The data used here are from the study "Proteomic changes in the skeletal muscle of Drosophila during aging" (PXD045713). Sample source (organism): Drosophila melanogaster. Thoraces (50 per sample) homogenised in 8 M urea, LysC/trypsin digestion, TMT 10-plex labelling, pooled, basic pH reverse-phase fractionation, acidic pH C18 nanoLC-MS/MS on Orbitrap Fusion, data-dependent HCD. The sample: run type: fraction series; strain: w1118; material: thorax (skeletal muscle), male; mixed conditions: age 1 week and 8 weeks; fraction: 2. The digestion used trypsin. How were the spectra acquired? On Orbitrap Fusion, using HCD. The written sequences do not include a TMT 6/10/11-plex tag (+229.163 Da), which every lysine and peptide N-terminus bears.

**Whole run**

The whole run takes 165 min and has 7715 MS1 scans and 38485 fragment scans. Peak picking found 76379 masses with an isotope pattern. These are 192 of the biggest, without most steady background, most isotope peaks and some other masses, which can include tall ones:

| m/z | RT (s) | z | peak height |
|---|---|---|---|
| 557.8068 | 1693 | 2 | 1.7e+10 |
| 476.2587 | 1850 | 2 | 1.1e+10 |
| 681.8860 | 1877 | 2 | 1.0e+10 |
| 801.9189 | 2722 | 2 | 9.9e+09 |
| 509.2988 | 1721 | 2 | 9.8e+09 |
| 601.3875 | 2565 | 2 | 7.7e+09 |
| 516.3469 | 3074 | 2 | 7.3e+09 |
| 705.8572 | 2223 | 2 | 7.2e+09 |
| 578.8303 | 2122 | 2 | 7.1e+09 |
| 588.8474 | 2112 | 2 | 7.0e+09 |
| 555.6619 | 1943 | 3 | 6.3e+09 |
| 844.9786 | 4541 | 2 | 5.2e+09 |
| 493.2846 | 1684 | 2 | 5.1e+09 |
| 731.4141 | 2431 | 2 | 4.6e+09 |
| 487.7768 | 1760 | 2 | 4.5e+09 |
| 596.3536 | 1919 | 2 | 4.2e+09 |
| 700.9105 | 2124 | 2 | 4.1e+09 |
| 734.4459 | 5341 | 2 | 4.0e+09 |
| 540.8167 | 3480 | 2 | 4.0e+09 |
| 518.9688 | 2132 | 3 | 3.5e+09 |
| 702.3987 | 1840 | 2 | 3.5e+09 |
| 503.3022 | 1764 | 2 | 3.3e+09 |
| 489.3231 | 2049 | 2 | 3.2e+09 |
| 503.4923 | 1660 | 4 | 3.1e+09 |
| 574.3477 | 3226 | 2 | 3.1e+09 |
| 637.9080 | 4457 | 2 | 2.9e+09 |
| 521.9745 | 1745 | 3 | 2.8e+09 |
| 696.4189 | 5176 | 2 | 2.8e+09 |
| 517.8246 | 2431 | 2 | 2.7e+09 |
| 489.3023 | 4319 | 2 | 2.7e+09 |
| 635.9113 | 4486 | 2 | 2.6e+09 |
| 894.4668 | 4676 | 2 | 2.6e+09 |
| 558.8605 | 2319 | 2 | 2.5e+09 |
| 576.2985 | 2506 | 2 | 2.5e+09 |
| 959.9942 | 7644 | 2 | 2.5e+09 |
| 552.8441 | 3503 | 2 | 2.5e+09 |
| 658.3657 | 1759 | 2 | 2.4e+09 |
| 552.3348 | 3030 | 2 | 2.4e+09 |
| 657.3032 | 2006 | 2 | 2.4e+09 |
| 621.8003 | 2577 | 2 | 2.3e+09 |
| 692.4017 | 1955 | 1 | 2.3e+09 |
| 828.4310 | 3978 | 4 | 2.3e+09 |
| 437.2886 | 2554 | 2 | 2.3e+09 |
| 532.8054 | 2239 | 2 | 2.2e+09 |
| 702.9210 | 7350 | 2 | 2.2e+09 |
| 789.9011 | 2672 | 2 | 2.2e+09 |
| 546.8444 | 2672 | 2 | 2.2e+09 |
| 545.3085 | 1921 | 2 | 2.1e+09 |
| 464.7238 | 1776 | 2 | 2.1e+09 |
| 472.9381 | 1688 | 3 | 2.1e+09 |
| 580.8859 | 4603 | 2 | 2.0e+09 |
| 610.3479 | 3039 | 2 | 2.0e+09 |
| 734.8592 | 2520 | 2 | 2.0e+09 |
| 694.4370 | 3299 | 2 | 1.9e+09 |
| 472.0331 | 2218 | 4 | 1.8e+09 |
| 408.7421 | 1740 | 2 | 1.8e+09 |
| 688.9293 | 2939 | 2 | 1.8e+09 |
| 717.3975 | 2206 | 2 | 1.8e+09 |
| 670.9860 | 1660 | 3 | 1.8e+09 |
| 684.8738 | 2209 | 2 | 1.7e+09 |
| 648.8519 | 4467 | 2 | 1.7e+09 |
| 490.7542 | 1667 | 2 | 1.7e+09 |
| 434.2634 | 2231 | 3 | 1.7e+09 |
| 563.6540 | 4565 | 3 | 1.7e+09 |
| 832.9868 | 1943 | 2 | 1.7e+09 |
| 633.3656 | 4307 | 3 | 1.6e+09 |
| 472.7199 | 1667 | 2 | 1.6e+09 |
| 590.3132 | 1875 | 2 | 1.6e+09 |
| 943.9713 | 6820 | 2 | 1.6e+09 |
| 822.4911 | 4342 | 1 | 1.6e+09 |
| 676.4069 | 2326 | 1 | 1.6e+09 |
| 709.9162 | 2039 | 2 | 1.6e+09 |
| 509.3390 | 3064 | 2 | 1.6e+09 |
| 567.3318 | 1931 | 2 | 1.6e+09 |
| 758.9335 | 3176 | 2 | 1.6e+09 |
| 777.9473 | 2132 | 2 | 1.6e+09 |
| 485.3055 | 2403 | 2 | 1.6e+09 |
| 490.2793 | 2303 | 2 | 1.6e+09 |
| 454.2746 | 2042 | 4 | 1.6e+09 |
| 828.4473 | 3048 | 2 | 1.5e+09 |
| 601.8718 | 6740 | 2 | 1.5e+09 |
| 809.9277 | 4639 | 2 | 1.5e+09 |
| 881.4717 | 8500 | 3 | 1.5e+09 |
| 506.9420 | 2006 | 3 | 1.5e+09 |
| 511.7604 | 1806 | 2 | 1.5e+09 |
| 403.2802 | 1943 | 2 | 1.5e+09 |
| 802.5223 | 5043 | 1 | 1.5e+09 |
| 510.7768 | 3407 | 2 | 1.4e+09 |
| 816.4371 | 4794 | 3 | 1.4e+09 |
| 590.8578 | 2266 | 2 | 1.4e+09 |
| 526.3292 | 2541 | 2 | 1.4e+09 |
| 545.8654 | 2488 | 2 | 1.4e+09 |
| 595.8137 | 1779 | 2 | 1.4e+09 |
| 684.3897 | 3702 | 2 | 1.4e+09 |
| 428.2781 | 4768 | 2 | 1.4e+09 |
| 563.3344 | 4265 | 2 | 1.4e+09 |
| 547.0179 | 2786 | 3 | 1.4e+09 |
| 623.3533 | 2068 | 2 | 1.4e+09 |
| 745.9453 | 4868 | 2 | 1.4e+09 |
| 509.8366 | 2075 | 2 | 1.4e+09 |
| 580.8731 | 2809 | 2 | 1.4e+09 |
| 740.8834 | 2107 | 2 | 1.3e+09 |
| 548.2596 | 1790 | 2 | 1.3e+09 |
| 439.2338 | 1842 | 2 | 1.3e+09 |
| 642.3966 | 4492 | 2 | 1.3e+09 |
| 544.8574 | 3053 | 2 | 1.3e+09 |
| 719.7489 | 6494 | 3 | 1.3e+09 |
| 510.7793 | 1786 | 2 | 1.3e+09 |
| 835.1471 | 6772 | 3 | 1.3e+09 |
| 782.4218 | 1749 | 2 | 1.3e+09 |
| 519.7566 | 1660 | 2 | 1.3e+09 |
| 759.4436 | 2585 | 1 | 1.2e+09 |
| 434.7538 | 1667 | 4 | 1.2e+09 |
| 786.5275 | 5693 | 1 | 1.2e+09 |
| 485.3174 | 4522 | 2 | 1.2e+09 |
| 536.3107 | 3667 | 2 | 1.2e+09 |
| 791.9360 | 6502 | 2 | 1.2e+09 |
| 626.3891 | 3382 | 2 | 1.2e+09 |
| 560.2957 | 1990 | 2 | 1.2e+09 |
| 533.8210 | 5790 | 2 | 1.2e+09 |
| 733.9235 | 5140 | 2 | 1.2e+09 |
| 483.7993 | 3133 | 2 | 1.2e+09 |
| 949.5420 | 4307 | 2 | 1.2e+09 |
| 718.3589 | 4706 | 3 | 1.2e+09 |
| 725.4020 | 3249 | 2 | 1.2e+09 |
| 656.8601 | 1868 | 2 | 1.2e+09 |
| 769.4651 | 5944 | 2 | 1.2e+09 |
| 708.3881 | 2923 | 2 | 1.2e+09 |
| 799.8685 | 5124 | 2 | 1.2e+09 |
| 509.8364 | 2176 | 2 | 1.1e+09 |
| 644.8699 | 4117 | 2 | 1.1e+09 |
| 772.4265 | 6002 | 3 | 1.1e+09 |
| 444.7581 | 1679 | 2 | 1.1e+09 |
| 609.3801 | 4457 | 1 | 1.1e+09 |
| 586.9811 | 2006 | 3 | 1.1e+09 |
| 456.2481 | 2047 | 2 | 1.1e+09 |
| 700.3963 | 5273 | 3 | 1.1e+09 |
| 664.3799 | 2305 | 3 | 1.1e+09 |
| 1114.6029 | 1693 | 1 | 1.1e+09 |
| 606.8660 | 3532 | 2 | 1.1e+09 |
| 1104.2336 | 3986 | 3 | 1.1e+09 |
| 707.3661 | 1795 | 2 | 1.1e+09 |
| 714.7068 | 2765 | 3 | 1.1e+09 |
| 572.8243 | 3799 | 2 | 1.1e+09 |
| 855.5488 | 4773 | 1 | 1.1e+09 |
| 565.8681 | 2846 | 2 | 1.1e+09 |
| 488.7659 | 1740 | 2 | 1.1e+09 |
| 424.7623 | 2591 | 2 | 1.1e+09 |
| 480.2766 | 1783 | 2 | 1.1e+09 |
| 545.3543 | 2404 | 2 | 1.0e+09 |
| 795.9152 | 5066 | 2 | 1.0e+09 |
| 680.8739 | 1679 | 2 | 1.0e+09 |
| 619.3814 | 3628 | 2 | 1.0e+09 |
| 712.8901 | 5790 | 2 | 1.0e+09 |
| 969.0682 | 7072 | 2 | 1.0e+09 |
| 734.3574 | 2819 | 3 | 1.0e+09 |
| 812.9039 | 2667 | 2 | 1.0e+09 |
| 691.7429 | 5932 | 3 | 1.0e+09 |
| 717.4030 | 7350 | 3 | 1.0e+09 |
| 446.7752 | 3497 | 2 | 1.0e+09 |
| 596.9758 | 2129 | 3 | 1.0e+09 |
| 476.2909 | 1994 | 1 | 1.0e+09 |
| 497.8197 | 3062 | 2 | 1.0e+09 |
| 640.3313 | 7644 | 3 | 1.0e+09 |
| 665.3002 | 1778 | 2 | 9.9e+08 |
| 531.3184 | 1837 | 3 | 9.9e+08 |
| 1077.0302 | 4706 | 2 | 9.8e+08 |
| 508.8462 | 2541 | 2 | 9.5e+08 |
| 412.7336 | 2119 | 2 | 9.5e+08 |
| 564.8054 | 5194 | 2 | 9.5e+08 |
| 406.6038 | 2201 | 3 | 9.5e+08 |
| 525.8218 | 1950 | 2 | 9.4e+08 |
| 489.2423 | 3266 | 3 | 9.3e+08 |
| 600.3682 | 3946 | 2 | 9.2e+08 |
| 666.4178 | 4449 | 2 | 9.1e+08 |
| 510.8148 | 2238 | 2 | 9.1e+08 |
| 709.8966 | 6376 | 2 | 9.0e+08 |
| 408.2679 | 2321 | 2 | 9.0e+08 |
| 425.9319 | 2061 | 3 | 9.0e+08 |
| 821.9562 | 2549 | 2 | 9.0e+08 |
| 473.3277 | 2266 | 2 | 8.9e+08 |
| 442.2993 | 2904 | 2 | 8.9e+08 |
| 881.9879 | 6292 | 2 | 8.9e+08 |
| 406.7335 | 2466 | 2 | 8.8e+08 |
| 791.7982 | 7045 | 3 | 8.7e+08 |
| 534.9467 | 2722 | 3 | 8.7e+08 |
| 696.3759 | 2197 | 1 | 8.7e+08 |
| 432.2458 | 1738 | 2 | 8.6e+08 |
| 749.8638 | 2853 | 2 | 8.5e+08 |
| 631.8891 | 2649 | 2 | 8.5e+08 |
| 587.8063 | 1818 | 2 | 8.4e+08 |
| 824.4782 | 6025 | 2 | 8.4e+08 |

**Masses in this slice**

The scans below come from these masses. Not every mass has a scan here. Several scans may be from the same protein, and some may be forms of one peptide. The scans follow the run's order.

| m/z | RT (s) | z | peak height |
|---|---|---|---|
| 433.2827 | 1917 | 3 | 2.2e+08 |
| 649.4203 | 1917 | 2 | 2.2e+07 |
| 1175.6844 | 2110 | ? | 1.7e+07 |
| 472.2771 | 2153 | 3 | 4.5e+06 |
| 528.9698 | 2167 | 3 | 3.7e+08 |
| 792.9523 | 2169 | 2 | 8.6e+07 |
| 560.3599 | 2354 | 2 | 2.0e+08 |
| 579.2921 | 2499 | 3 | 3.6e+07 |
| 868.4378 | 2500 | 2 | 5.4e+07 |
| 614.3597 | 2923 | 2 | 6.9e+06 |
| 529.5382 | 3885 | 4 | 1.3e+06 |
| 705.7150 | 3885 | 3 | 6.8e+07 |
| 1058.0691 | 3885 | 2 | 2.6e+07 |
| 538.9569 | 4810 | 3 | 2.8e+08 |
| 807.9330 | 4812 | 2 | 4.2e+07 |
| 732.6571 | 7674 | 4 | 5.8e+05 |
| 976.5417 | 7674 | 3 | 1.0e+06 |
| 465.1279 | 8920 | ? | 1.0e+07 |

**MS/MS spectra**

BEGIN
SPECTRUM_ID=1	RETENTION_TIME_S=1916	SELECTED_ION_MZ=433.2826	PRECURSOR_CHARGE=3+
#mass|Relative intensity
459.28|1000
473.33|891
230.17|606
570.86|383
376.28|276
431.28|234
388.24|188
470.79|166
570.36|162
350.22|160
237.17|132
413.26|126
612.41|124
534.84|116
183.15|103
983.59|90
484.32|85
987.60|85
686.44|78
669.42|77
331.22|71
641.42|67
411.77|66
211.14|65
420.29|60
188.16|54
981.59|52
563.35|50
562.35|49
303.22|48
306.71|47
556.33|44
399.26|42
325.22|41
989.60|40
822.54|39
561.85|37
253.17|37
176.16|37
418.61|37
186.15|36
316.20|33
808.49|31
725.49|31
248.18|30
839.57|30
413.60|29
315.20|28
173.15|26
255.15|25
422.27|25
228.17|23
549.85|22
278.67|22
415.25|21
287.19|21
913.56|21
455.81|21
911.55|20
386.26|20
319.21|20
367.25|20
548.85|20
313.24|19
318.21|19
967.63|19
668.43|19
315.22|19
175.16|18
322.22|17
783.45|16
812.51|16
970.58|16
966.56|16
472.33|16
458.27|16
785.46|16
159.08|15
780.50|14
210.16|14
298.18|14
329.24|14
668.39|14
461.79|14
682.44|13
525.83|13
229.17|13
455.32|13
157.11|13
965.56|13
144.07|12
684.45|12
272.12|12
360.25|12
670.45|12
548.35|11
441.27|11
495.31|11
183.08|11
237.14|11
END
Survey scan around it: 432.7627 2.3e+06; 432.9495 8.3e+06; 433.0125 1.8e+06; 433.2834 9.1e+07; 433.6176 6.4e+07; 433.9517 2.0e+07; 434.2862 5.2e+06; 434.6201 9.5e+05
Assignments: int(PL-CO) 183.15, int(PL) 211.14, tag ion 230.17, y2++ 237.17, a1 303.22, y3-NH3++ 306.71, y3++ 315.22, b1 331.22, a2 360.25, int(PLR) 367.25, y1 376.28, b2 388.24, y5-NH3++ 411.77, b6++ 413.26, y5++ 420.29, a3 431.28, b3-H2O 441.27, y2-H2O 455.32, y6++ 455.81, b3 459.28, b7++ 461.79, y2 473.33, y7++ 484.32, b4 556.33, y3-NH3 612.41, a5 641.42, b5 669.42, y4-NH3 725.49, b6-NH3 808.49, y5-NH3 822.54, y5 839.57, y7 967.63
Best hit: TGAPLRPK
Conf.: 99%

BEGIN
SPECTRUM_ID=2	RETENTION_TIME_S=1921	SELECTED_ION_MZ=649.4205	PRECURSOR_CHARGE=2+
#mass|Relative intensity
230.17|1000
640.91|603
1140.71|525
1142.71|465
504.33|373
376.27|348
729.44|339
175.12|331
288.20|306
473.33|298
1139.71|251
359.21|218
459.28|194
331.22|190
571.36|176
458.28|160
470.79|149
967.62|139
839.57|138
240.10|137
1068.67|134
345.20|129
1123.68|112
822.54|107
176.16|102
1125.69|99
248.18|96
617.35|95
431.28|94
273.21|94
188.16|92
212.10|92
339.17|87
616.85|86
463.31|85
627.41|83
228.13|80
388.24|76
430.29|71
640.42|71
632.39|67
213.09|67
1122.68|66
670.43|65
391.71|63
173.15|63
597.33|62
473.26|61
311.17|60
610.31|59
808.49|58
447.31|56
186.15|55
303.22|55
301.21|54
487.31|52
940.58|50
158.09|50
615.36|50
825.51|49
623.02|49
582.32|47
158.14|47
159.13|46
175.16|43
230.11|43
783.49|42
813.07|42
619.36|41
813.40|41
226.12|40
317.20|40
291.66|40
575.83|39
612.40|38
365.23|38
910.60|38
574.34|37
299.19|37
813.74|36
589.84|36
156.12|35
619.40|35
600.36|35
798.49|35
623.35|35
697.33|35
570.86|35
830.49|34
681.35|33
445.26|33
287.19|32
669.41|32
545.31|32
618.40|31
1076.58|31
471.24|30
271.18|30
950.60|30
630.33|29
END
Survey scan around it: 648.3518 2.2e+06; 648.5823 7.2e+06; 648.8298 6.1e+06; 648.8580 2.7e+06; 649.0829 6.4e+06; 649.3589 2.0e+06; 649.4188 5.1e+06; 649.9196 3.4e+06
Same neutral mass as scan 1, at another charge and at about the same time. Shared peaks include scan 1's b1, b2, b3, b5, y1, y2, y5 and y7.
Assignments: int(GAP) 226.12, tag ion 230.17, a1 303.22, b1 331.22, y1 376.27, b2 388.24, a3 431.28, b3 459.28, y2 473.33, y3-NH3 612.40, precursor-H2O++ 640.42, precursor-NH3++ 640.91, b5 669.41, b6-NH3 808.49, y5-NH3 822.54, b6 825.51, y5 839.57, y6 910.60, y7-NH3 950.60, y7 967.62
Best hit: TGAPLRPK
Conf.: 95%

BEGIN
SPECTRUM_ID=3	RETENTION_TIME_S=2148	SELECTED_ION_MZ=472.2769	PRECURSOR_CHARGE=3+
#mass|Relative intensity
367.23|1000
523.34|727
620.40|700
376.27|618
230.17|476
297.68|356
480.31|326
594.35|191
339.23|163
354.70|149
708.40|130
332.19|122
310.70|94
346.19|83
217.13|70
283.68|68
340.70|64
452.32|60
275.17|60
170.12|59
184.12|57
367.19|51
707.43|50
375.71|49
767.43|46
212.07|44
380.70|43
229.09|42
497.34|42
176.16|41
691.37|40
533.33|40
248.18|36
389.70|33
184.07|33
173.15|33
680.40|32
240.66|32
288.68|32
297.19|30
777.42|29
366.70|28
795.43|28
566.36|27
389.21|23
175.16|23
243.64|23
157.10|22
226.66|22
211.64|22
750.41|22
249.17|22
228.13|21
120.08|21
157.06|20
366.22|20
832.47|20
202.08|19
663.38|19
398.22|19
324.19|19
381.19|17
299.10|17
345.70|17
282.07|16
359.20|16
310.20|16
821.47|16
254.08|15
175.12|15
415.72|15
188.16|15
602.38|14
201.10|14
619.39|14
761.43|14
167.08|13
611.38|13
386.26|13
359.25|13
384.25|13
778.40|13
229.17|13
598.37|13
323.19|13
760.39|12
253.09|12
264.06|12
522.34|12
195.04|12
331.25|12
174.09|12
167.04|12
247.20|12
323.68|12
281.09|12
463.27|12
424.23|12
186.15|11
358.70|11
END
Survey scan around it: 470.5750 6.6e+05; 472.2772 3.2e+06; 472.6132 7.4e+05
Assignments: Imm-F 120.08, int(NS-CO) 174.09, int(NS-H2O) 184.07, b1++ 184.12, int(NN-CO) 201.10, int(NS) 202.08, int(IN) 228.13, int(NN) 229.09, tag ion 230.17, b2++ 240.66, b3-H2O++ 288.68, b3++ 297.68, y3++ 310.70, a1 339.23, b4-H2O++ 345.70, b4-NH3++ 346.19, b4++ 354.70, y1-NH3 359.25, b1 367.23, y1 376.27, b5-H2O++ 389.21, b5-NH3++ 389.70, b5++ 398.22, a2 452.32, b2 480.31, y2 523.34, a3 566.36, b3 594.35, y3-H2O 602.38, y3 620.40, a4 680.40, b4-NH3 691.37, y4 707.43, b4 708.40, a5 767.43, b5-H2O 777.42, b5-NH3 778.40, b5 795.43, y5 821.47
Best hit: HINNSPFK
Conf.: 99%

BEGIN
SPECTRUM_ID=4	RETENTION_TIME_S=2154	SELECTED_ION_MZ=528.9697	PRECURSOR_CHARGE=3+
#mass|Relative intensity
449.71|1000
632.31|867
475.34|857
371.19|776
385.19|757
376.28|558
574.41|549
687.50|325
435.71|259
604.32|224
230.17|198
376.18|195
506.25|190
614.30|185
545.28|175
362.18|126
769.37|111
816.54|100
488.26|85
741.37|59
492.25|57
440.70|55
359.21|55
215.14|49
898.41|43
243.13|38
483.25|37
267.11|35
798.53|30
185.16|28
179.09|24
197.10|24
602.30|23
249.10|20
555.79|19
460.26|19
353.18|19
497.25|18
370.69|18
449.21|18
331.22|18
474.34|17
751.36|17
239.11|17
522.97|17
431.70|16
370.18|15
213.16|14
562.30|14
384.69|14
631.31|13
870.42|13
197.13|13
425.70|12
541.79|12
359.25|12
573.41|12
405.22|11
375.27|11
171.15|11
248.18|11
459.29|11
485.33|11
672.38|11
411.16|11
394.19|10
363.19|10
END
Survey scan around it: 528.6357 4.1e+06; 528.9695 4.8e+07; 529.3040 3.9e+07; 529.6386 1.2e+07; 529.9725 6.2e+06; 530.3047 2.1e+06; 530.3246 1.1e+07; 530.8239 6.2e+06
Assignments: int(LV-CO) 185.16, int(LV) 213.16, int(EL-CO) 215.14, tag ion 230.17, int(HE-CO) 239.11, int(EL) 243.13, int(HE-H2O) 249.10, int(HE) 267.11, a1 331.22, b1 359.21, y1-NH3 359.25, b5-H2O++ 376.18, y1 376.28, b5++ 385.19, int(EGSH) 411.16, b6-H2O++ 440.70, b6++ 449.71, a2 460.26, y2 475.34, b2 488.26, b7-H2O++ 497.25, b7++ 506.25, precursor-H2O+++ 522.97, b3 545.28, b8++ 555.79, y3 574.41, a4 604.32, b4-H2O 614.30, b4 632.31, y4 687.50, a5 741.37, b5-H2O 751.36, b5 769.37, y5-H2O 798.53, y5 816.54, a6 870.42, b6 898.41
Best hit: EEGSHELVVK
Conf.: 99%

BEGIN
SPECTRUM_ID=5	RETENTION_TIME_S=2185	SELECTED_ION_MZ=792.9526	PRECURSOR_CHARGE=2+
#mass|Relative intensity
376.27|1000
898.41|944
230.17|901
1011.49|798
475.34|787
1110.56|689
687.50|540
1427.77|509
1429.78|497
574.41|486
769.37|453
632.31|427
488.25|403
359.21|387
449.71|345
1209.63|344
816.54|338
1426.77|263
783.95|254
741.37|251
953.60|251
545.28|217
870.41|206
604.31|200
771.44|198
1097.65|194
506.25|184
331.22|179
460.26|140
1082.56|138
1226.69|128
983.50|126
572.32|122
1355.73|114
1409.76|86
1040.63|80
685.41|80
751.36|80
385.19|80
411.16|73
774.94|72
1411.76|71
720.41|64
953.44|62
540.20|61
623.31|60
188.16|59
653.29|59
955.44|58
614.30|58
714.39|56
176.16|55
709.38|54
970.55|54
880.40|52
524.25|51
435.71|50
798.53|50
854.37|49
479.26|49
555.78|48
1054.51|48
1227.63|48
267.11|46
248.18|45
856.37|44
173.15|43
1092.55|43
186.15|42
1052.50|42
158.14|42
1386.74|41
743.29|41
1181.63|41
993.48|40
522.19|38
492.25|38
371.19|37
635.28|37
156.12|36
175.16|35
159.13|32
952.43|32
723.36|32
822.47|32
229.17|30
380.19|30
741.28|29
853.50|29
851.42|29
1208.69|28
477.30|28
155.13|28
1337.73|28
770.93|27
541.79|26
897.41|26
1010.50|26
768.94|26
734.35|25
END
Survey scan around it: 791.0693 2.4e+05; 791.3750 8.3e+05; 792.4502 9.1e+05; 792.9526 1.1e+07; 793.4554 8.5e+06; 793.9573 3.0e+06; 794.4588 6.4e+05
Same neutral mass as scan 4, in a different charge state. Shared peaks include that scan's b6++, b7++, b8++, y1, y2, y3, y4 and y5.
Assignments: tag ion 230.17, int(HE) 267.11, a1 331.22, b1 359.21, y1 376.27, int(HEL) 380.19, b5++ 385.19, int(EGSH) 411.16, b6++ 449.71, a2 460.26, y2 475.34, y6++ 477.30, int(HELV) 479.26, b2 488.25, b7++ 506.25, b3 545.28, b8++ 555.78, y3 574.41, a4 604.31, b4-H2O 614.30, b4 632.31, y4 687.50, a5 741.37, b5-H2O 751.36, b5 769.37, precursor-H2O++ 783.95, y5-H2O 798.53, y5 816.54, a6 870.41, b6-H2O 880.40, b6 898.41, y6 953.60, a7 983.50, b7-H2O 993.48, b7 1011.49, y7 1040.63, a8 1082.56, b8-H2O 1092.55, y8 1097.65, b8 1110.56, a9 1181.63, y9-H2O 1208.69, b9 1209.63, y9 1226.69
Best hit: EEGSHELVVK
Conf.: 99%

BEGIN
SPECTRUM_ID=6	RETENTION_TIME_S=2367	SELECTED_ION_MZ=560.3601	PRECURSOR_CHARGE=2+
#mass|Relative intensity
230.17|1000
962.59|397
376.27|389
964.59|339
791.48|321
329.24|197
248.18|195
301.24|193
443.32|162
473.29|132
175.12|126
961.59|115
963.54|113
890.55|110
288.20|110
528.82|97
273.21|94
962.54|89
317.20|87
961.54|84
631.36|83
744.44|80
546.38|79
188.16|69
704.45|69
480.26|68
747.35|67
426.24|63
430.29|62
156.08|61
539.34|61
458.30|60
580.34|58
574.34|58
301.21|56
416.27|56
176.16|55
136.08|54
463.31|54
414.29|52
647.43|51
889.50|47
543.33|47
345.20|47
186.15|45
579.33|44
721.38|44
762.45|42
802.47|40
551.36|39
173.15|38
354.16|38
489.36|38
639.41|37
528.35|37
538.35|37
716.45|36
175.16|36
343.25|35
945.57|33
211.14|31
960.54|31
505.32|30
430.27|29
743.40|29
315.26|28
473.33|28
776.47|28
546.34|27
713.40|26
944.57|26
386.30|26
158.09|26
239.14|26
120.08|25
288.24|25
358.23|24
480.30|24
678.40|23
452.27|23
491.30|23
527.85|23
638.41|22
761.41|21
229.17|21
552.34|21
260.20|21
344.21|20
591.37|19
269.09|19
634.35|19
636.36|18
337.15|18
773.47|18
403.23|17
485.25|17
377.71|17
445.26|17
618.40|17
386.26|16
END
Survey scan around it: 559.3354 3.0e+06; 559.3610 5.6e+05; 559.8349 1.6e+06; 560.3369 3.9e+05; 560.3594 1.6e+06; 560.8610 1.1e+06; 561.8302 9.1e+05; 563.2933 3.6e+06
Assignments: tag ion 230.17, a1 301.24, b1 329.24, y5-NH3++ 344.21, y1 376.27, b2 416.27, b3 473.29, y2 489.36, a4 546.34, y3 546.38, precursor-H2O++ 551.36, b4 574.34, b5 631.36, y4 647.43, y5 704.45, a6 716.45, b6 744.44, y6-H2O 773.47, y6 791.48
Best hit: VSGTGLK
Conf.: 99%

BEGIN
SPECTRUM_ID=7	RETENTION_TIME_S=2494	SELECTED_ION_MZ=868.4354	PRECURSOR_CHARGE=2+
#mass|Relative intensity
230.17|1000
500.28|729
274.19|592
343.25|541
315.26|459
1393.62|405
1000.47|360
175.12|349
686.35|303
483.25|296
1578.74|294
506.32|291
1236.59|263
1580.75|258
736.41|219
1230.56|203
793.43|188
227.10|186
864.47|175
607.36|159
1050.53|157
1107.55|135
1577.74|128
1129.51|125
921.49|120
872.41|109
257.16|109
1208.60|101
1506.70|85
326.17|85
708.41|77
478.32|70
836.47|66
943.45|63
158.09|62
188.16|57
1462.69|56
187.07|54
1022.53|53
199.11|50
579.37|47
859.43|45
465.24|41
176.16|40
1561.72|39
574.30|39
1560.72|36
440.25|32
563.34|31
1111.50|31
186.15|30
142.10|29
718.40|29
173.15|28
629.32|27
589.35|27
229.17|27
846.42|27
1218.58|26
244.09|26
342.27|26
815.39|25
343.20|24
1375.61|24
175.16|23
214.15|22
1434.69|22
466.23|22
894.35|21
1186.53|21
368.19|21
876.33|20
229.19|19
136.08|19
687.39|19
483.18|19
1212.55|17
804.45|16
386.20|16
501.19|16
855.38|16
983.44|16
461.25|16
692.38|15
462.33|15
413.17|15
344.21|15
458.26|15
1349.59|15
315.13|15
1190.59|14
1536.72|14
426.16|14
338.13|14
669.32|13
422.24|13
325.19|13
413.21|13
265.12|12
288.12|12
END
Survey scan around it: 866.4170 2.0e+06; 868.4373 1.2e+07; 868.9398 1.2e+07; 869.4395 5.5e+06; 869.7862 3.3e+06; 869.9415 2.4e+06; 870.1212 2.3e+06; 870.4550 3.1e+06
Assignments: Imm-Y 136.08, y1-NH3 158.09, y1 175.12, int(EG) 187.07, int(EP-CO) 199.11, int(EP) 227.10, tag ion 230.17, int(GEG) 244.09, y2-NH3 257.16, int(YT) 265.12, y2 274.19, int(TEG) 288.12, int(EGAG) 315.13, a1 315.26, int(PEV) 326.17, b1 343.25, y3-NH3 386.20, int(EGEP) 413.17, a2 478.32, y4-NH3 483.25, y4 500.28, b2 506.32, a3 579.37, b3-H2O 589.35, b3 607.36, y5 629.32, y6-NH3 669.32, y6 686.35, a4 708.41, b4-H2O 718.40, b4 736.41, b5 793.43, y7 815.39, a6 836.47, y8-NH3 855.38, precursor-H2O++ 859.43, b6 864.47, y8 872.41, b7 921.49, y9 943.45, y10-NH3 983.44, y10 1000.47, a8 1022.53, b8 1050.53, b9 1107.55, y11-H2O 1111.50, y11 1129.51, a10 1208.60, y12-H2O 1212.55, b10-H2O 1218.58, y12 1230.56, b10 1236.59, y13-H2O 1375.61, y13 1393.62, a12 1434.69, b12 1462.69
Best hit: IYTEGAGEGEPEVR
Conf.: 99%

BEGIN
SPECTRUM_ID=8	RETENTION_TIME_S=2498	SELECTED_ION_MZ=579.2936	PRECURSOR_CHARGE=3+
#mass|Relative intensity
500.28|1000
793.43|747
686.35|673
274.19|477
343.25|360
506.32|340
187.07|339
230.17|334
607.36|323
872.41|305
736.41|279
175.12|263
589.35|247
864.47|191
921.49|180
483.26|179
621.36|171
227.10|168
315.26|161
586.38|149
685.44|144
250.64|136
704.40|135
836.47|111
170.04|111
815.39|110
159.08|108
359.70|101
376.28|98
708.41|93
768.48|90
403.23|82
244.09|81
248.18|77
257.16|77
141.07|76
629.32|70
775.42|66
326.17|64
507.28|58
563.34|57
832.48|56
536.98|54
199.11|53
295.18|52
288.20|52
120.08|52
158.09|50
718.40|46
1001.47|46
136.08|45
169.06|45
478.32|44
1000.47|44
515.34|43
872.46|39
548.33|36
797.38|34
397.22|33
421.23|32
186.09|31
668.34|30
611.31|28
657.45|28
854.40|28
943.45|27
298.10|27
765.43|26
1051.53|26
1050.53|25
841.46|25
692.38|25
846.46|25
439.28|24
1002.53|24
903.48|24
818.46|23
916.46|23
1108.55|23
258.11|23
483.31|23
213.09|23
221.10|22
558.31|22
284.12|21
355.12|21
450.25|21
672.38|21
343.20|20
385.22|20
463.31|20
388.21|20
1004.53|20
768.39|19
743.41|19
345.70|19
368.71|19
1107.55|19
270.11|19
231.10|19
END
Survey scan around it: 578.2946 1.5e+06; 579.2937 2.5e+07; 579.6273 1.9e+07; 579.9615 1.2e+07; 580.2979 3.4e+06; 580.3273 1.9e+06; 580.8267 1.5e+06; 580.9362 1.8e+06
The same neutral mass as scan 7, in a different charge state and at about the same time. Shared peaks include scan 7's y2, y4, y5, y6, y7, y8, y9 and y10.
Assignments: Imm-Y 136.08, y1-NH3 158.09, int(EG-CO) 159.08, int(EG-H2O) 169.06, y1 175.12, int(GAG) 186.09, int(EG) 187.07, int(EP-CO) 199.11, int(TE-H2O) 213.09, int(EP) 227.10, tag ion 230.17, int(TE) 231.10, int(GEG) 244.09, y4++ 250.64, y2-NH3 257.16, int(EGA) 258.11, y2 274.19, int(GEP) 284.12, a1 315.26, int(PEV) 326.17, b1 343.25, y3-H2O 385.22, y3 403.23, a2 478.32, y4-NH3 483.26, y4 500.28, b2 506.32, b3-H2O 589.35, b3 607.36, y5-H2O 611.31, y5 629.32, y6-H2O 668.34, y6 686.35, a4 708.41, b4-H2O 718.40, b4 736.41, a5 765.43, b5-H2O 775.42, b5 793.43, y7-H2O 797.38, y7 815.39, a6 836.47, b6-H2O 846.46, y8-H2O 854.40, b6 864.47, y8 872.41, b7-H2O 903.48, b7 921.49, y9 943.45, y10 1000.47, y10 M+1 1001.47, b8 1050.53, b8 M+1 1051.53, b9 1107.55, b9 M+1 1108.55
Best hit: IYTEGAGEGEPEVR
Conf.: 99%
Probably mixed in: ITAAVM(+15.99)HM(+15.99)GGMK [z=3] - y1 376.28, b3 515.34, b4 586.38, y4 621.36, b5 685.44, y5 768.39, b6 832.48

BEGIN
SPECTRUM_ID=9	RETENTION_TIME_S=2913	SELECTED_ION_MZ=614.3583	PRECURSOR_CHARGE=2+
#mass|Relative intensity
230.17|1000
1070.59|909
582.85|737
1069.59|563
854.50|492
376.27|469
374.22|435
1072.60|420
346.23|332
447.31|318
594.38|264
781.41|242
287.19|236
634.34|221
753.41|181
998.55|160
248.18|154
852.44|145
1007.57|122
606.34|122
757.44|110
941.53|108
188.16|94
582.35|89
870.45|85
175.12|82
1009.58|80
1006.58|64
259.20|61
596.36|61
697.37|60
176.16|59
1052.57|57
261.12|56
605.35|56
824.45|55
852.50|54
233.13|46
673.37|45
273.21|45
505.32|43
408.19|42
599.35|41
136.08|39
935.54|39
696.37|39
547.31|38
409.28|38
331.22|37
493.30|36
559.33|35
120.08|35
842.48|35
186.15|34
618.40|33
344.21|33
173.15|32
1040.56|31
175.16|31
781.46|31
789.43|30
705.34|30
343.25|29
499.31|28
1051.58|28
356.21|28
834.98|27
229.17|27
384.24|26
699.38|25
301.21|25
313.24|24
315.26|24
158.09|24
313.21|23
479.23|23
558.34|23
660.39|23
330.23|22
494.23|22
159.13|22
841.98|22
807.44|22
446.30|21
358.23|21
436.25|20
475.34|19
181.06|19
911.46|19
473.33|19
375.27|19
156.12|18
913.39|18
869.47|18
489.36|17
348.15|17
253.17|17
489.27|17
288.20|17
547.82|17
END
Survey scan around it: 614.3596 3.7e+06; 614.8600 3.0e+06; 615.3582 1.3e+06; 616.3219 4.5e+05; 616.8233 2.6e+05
Assignments: Imm-F 120.08, Imm-Y 136.08, tag ion 230.17, a1 259.20, b1 287.19, a2 346.23, int(SPY) 348.15, b2-H2O 356.21, b2 374.22, y1 376.27, int(PYF) 408.19, y2 447.31, int(PYFA) 479.23, y3 594.38, precursor-H2O++ 605.35, a4 606.34, b4 634.34, a5 753.41, y4 757.44, b5 781.41, a6 824.45, b6 852.44, y5 854.50, y6 941.53
Best hit: GSPYFAK
Conf.: 99%

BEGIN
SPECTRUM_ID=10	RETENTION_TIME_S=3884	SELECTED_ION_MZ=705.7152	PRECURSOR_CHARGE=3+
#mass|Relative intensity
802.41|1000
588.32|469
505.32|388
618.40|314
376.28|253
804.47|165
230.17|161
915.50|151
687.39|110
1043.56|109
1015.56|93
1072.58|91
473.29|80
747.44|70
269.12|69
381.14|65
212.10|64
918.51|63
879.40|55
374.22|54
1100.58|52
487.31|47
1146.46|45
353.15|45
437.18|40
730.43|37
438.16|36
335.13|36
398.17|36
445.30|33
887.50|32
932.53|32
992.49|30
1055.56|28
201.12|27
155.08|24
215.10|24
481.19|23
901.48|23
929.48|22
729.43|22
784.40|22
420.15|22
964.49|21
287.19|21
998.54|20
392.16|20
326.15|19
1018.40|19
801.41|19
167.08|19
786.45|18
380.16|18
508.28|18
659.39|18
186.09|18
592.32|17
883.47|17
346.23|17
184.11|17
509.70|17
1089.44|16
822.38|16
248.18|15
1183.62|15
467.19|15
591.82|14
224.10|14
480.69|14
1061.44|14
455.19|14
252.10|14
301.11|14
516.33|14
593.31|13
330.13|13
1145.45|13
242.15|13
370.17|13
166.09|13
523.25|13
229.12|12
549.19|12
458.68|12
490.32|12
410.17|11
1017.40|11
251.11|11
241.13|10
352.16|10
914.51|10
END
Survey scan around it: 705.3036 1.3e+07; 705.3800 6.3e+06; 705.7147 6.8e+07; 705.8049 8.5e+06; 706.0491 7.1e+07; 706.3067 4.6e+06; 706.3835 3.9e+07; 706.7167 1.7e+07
Assignments: int(GP) 155.08, int(PN-CO) 184.11, int(QG) 186.09, int(DI-CO) 201.12, int(PN) 212.10, int(VD) 215.10, int(DI) 229.12, tag ion 230.17, int(IQ) 242.15, int(GPN) 269.12, b1 287.19, int(NGE) 301.11, int(GPNG) 326.15, int(DVD) 330.13, a2 346.23, b2 374.22, y1 376.28, int(PNGE) 398.17, a3 445.30, b3 473.29, y2-H2O 487.31, y2 505.32, y7++ 508.28, b4 588.32, y9-H2O++ 591.82, y9-H2O++ M+1 592.32, y3 618.40, a5 659.39, b5 687.39, y4-H2O 729.43, y4 747.44, b6-H2O 784.40, y5-H2O 786.45, b6 802.41, y5 804.47, a7 887.50, y6-NH3 901.48, b7 915.50, y6 918.51, y7-NH3 998.54, y7 1015.56, b8 1043.56, y8-NH3 1055.56, y8 1072.58, b9 1100.58, y9-NH3 1183.62
Best hit: GSVDVDIQGPNGEIEK
Conf.: 99%

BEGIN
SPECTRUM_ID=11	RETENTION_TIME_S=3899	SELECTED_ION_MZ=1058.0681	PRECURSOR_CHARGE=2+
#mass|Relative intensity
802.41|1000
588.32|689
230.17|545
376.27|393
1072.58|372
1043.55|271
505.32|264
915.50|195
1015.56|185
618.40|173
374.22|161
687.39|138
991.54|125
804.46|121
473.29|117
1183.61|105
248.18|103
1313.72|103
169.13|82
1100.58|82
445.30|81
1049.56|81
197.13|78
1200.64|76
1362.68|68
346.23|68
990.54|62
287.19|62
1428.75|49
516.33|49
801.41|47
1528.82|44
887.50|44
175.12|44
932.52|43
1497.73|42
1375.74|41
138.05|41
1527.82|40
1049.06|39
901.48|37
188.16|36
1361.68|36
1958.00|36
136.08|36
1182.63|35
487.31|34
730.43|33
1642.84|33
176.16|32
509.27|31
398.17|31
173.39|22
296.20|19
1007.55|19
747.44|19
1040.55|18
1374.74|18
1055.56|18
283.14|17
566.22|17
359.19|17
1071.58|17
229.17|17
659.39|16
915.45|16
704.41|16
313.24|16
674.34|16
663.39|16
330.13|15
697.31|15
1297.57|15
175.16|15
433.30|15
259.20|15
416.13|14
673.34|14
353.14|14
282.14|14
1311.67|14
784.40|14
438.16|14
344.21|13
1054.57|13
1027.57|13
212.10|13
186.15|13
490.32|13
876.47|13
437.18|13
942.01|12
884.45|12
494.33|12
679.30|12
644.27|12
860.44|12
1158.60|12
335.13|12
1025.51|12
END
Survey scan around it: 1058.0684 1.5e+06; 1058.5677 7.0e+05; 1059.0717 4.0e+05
The same neutral mass as scan 10, at another charge and at about the same time. The peaks in common include scan 10's b9, y1, y2, y3, y4, y5, y7 and y8.
Assignments: int(PN) 212.10, tag ion 230.17, a1 259.20, int(QGP) 283.14, b1 287.19, int(DVD) 330.13, a2 346.23, b2 374.22, y1 376.27, int(PNGE) 398.17, a3 445.30, b3 473.29, y2-H2O 487.31, y2 505.32, b4 588.32, y3 618.40, a5 659.39, b5 687.39, y4 747.44, b6-H2O 784.40, b6 802.41, y5 804.46, a7 887.50, y6-NH3 901.48, b7 915.50, y7 1015.56, b8 1043.55, precursor-H2O++ 1049.06, precursor-NH3++ 1049.56, y8-H2O 1054.57, y8-NH3 1055.56, y8 1072.58, b9 1100.58, y9-H2O 1182.63, y9-NH3 1183.61, y9 1200.64, b11 1311.67, y10 1313.72, y11 1428.75, b13 1497.73, y12 1527.82, y12 M+1 1528.82, y13 1642.84
Best hit: GSVDVDIQGPNGEIEK
Conf.: 99%

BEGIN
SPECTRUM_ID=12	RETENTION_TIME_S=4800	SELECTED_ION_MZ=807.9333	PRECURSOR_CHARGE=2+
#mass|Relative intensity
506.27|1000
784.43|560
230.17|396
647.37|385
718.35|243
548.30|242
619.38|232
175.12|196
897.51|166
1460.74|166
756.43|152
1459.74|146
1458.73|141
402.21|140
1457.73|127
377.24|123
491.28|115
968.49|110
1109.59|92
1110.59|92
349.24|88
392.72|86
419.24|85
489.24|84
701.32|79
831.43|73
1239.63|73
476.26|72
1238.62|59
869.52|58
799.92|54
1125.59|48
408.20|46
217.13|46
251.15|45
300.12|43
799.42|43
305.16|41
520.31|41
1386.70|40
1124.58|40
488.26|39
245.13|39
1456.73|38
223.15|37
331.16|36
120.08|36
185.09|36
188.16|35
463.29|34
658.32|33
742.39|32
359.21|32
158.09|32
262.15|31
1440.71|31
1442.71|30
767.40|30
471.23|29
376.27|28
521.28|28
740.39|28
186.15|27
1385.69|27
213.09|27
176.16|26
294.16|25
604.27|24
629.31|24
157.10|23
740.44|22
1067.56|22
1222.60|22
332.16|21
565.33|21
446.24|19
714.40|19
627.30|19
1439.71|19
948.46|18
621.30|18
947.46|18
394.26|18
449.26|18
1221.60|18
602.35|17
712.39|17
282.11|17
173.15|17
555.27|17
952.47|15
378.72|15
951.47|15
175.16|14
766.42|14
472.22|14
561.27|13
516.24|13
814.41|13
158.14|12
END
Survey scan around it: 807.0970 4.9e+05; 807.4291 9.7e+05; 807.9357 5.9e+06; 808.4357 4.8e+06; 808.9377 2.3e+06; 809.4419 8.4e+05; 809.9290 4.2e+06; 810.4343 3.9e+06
Assignments: Imm-F 120.08, int(GV) 157.10, y1-NH3 158.09, y1 175.12, int(SP) 185.09, int(PD) 213.09, int(PF-CO) 217.13, int(HI-CO) 223.15, tag ion 230.17, int(PF) 245.13, int(HI) 251.15, int(PDS-H2O) 282.11, int(GVH) 294.16, int(PDS) 300.12, y2-NH3 305.16, int(SPF) 332.16, a1 349.24, b1 377.24, y3-NH3 402.21, int(NGVH) 408.20, y3 419.24, b6++ 449.26, a2 463.29, y4-H2O 488.26, y4-NH3 489.24, b2 491.28, y4 506.27, a3 520.31, b3 548.30, y5-NH3 604.27, a4 619.38, y5 621.30, b4 647.37, y6-NH3 701.32, y6 718.35, a5 756.43, b5-H2O 766.42, b5-NH3 767.40, b5 784.43, precursor-NH3++ 799.42, precursor-NH3++ M+1 799.92, y7-NH3 814.41, y7 831.43, a6 869.52, b6 897.51, y8-NH3 951.47, y8-NH3 M+1 952.47, y8 968.49, y9 1067.56, b8 1109.59, b8 M+1 1110.59, y10 1124.58, y10 M+1 1125.59, y11-NH3 1221.60, y11-NH3 M+1 1222.60, y11 1238.62, y11 M+1 1239.63
Best hit: FNGVHIPDSPFR
Conf.: 99%

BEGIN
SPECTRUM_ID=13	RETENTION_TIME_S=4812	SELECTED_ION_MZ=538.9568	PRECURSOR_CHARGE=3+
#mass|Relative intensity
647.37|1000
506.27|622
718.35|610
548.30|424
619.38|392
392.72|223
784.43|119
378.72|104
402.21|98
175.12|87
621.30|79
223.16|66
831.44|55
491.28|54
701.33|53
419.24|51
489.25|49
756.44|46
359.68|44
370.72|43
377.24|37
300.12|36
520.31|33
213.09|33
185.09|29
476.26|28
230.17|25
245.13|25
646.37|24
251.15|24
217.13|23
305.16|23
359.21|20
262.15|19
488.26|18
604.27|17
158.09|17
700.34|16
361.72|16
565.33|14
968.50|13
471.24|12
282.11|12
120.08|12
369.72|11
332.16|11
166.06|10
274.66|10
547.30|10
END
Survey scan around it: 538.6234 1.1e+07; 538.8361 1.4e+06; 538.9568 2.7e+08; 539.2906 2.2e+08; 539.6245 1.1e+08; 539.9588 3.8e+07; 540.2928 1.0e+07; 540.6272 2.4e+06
The same neutral mass as scan 12, in a different charge state and at about the same time. Shared peaks include scan 12's b5, y1, y3, y4, y5, y6, y7 and y8.
Assignments: Imm-F 120.08, y1-NH3 158.09, y1 175.12, int(SP) 185.09, int(PD) 213.09, int(HI-CO) 223.16, tag ion 230.17, y4-NH3++ 245.13, int(HI) 251.15, int(PDS-H2O) 282.11, int(PDS) 300.12, y2-NH3 305.16, int(SPF) 332.16, y6++ 359.68, b1 377.24, b5++ 392.72, y3-NH3 402.21, y3 419.24, y4-H2O 488.26, y4-NH3 489.25, b2 491.28, y4 506.27, a3 520.31, b3 548.30, y5-NH3 604.27, a4 619.38, y5 621.30, b4 647.37, y6-H2O 700.34, y6-NH3 701.33, y6 718.35, a5 756.44, b5 784.43, y7 831.44, y8 968.50
Best hit: FNGVHIPDSPFR
Conf.: 99%

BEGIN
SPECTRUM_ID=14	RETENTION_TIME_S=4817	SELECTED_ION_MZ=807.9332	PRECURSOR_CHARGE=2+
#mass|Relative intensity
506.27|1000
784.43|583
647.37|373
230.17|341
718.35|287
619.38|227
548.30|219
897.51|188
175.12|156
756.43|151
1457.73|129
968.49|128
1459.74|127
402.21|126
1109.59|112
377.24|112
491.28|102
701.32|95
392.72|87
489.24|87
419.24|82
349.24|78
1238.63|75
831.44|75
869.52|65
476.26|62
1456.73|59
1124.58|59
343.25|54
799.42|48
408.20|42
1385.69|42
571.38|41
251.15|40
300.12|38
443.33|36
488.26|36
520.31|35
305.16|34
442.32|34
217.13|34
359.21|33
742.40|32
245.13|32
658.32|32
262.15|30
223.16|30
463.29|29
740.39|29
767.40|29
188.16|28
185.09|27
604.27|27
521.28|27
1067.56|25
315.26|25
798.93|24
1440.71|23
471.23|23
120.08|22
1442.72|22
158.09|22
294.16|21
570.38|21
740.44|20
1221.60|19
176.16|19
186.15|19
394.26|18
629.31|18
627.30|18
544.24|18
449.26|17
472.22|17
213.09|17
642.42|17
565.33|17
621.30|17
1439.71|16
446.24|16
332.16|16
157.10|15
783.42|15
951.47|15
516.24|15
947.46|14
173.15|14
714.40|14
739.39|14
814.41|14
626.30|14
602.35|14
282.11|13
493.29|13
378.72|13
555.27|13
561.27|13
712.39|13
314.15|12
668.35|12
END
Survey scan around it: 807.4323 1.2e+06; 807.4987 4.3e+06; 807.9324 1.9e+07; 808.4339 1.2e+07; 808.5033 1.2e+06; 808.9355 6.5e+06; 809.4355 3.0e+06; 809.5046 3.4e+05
Same precursor as scan 12 and at about the same time. The peaks in common include scan 12's y4, y5, y6, y7, y8, y9, y10 and y11.
Assignments: Imm-F 120.08, int(GV) 157.10, y1-NH3 158.09, y1 175.12, int(SP) 185.09, int(PD) 213.09, int(PF-CO) 217.13, int(HI-CO) 223.16, tag ion 230.17, int(PF) 245.13, int(HI) 251.15, int(PDS-H2O) 282.11, int(GVH) 294.16, int(PDS) 300.12, y2-NH3 305.16, int(SPF-H2O) 314.15, int(SPF) 332.16, a1 349.24, b1 377.24, y3-NH3 402.21, int(NGVH) 408.20, y3 419.24, b6++ 449.26, a2 463.29, y4-H2O 488.26, y4-NH3 489.24, b2 491.28, y4 506.27, a3 520.31, int(PDSPF) 544.24, b3 548.30, y5-NH3 604.27, a4 619.38, y5 621.30, b4 647.37, y6-NH3 701.32, y6 718.35, a5 756.43, b5-NH3 767.40, b5 784.43, precursor-H2O++ 798.93, precursor-NH3++ 799.42, y7-NH3 814.41, y7 831.44, a6 869.52, b6 897.51, y8-NH3 951.47, y8 968.49, y9 1067.56, b8 1109.59, y10 1124.58, y11-NH3 1221.60, y11 1238.63
Best hit: FNGVHIPDSPFR
Conf.: 99%

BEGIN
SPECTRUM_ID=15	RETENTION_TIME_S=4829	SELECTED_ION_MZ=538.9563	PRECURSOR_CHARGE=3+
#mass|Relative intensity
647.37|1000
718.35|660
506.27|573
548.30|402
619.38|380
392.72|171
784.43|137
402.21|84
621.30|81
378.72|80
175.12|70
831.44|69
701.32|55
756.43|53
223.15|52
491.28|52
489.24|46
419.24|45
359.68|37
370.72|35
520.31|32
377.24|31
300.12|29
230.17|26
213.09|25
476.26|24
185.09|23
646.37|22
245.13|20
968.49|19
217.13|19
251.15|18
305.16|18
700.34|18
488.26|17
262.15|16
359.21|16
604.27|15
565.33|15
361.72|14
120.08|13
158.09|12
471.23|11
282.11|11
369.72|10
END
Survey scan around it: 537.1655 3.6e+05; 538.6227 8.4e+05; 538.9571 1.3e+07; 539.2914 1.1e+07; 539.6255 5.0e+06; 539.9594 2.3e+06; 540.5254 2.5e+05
The same precursor as scan 13 and at about the same time. Recurring here: scan 13's y1, y3, y4, y5, y6, y6++, y7 and y8.
Assignments: Imm-F 120.08, y1-NH3 158.09, y1 175.12, int(SP) 185.09, int(PD) 213.09, int(HI-CO) 223.15, tag ion 230.17, y4-NH3++ 245.13, int(HI) 251.15, int(PDS-H2O) 282.11, int(PDS) 300.12, y2-NH3 305.16, y6++ 359.68, b1 377.24, b5++ 392.72, y3-NH3 402.21, y3 419.24, y4-H2O 488.26, y4-NH3 489.24, b2 491.28, y4 506.27, a3 520.31, b3 548.30, y5-NH3 604.27, a4 619.38, y5 621.30, b4 647.37, y6-H2O 700.34, y6-NH3 701.32, y6 718.35, a5 756.43, b5 784.43, y7 831.44, y8 968.49
Best hit: FNGVHIPDSPFR
Conf.: 99%

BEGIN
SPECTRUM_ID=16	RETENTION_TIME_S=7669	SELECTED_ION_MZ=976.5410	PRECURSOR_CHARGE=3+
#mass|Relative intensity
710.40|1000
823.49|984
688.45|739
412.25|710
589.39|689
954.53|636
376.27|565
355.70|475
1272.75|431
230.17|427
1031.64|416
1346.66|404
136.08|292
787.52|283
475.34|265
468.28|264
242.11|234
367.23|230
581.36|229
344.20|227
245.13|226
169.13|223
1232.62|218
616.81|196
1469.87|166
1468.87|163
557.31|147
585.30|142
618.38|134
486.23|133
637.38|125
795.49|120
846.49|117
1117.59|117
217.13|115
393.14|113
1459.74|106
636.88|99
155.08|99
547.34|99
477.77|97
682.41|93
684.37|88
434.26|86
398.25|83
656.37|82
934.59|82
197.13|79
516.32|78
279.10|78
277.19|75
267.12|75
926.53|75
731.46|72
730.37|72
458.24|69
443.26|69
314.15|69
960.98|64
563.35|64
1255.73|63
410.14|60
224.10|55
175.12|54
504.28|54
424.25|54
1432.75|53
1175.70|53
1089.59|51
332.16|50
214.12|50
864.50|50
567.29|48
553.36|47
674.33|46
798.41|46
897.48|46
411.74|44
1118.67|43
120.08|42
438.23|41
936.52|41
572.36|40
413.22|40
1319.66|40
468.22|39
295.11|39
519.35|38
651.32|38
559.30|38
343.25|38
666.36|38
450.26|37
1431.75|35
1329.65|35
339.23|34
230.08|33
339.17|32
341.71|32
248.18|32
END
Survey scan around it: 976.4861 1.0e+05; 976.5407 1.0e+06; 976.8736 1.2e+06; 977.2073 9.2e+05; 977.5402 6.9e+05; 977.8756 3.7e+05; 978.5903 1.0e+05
Assignments: Imm-F 120.08, Imm-Y 136.08, int(PG) 155.08, int(PV-CO) 169.13, int(PV) 197.13, int(VN) 214.12, int(PF-CO) 217.13, int(PGS-H2O) 224.10, int(DN) 230.08, tag ion 230.17, int(PGS) 242.11, int(PF) 245.13, int(MY-CO) 267.12, int(YD) 279.10, int(MY) 295.11, int(SPF-H2O) 314.15, int(SPF) 332.16, int(PGSP) 339.17, a1 339.23, int(PFV) 344.20, b4++ 355.70, b1 367.23, y1 376.27, int(YDN) 393.14, int(MYD) 410.14, b5++ 412.25, int(PVPGS) 438.23, int(PFVV) 443.26, b2-H2O 450.26, b2 468.28, y2 475.34, b6++ 477.77, int(PGSPF) 486.23, y7++ 516.32, a3 553.36, int(PFVVN) 557.31, b7++ 559.30, b3-H2O 563.35, y3-NH3 572.36, b3 581.36, int(PGSPFV) 585.30, y3 589.39, b8++ 616.81, y10++ 636.88, y10++ M+1 637.38, int(PFVVNV) 656.37, a4 682.41, y4 688.45, b4 710.40, b10++ 730.37, y5 787.52, a5 795.49, b5 823.49, a6 926.53, y6 934.59, b6-H2O 936.52, b6 954.53, y7 1031.64, a7 1089.59, b7 1117.59, y8 1118.67, y9 1175.70, b8 1232.62, y10-NH3 1255.73, y10 1272.75, b9 1346.66, a10 1431.75, a10 M+1 1432.75, b10 1459.74, y12 1468.87, y12 M+1 1469.87
Best hit: HTIELMYDNIPVPGSPFVVNVK
Conf.: 99%

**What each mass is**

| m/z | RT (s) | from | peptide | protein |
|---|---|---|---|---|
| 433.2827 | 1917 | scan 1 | TGAPLRPK | cher |
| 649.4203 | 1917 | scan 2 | TGAPLRPK | cher |
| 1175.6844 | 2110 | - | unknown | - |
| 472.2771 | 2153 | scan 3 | HINNSPFK | cher |
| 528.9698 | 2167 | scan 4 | EEGSHELVVK | cher |
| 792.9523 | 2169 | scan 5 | EEGSHELVVK | cher |
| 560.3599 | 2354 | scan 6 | VSGTGLK | cher |
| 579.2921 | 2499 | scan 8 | IYTEGAGEGEPEVR | cher |
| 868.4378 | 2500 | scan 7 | IYTEGAGEGEPEVR | cher |
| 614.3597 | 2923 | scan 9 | GSPYFAK | cher |
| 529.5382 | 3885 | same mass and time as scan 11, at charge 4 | GSVDVDIQGPNGEIEK | cher |
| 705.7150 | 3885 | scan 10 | GSVDVDIQGPNGEIEK | cher |
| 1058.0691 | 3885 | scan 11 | GSVDVDIQGPNGEIEK | cher |
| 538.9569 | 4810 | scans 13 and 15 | FNGVHIPDSPFR | cher |
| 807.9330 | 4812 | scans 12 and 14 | FNGVHIPDSPFR | cher |
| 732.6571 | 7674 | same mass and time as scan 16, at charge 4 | HTIELMYDNIPVPGSPFVVNVK | cher |
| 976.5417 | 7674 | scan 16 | HTIELMYDNIPVPGSPFVVNVK | cher |
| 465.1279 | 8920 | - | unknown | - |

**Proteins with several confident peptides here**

- Scans 1, 2, 3, 4, 5, 6, 7, 8, 9, 10, 11, 12, 13, 14, 15 and 16: 9 peptides of Filamin-A (cher, Q9VEN1). These scans cover residues 244-251, 287-302, 478-491, 909-930, 1399-1408, 1508-1514, 1593-1600, 1616-1622 and 1972-1983 of its 2210 residues.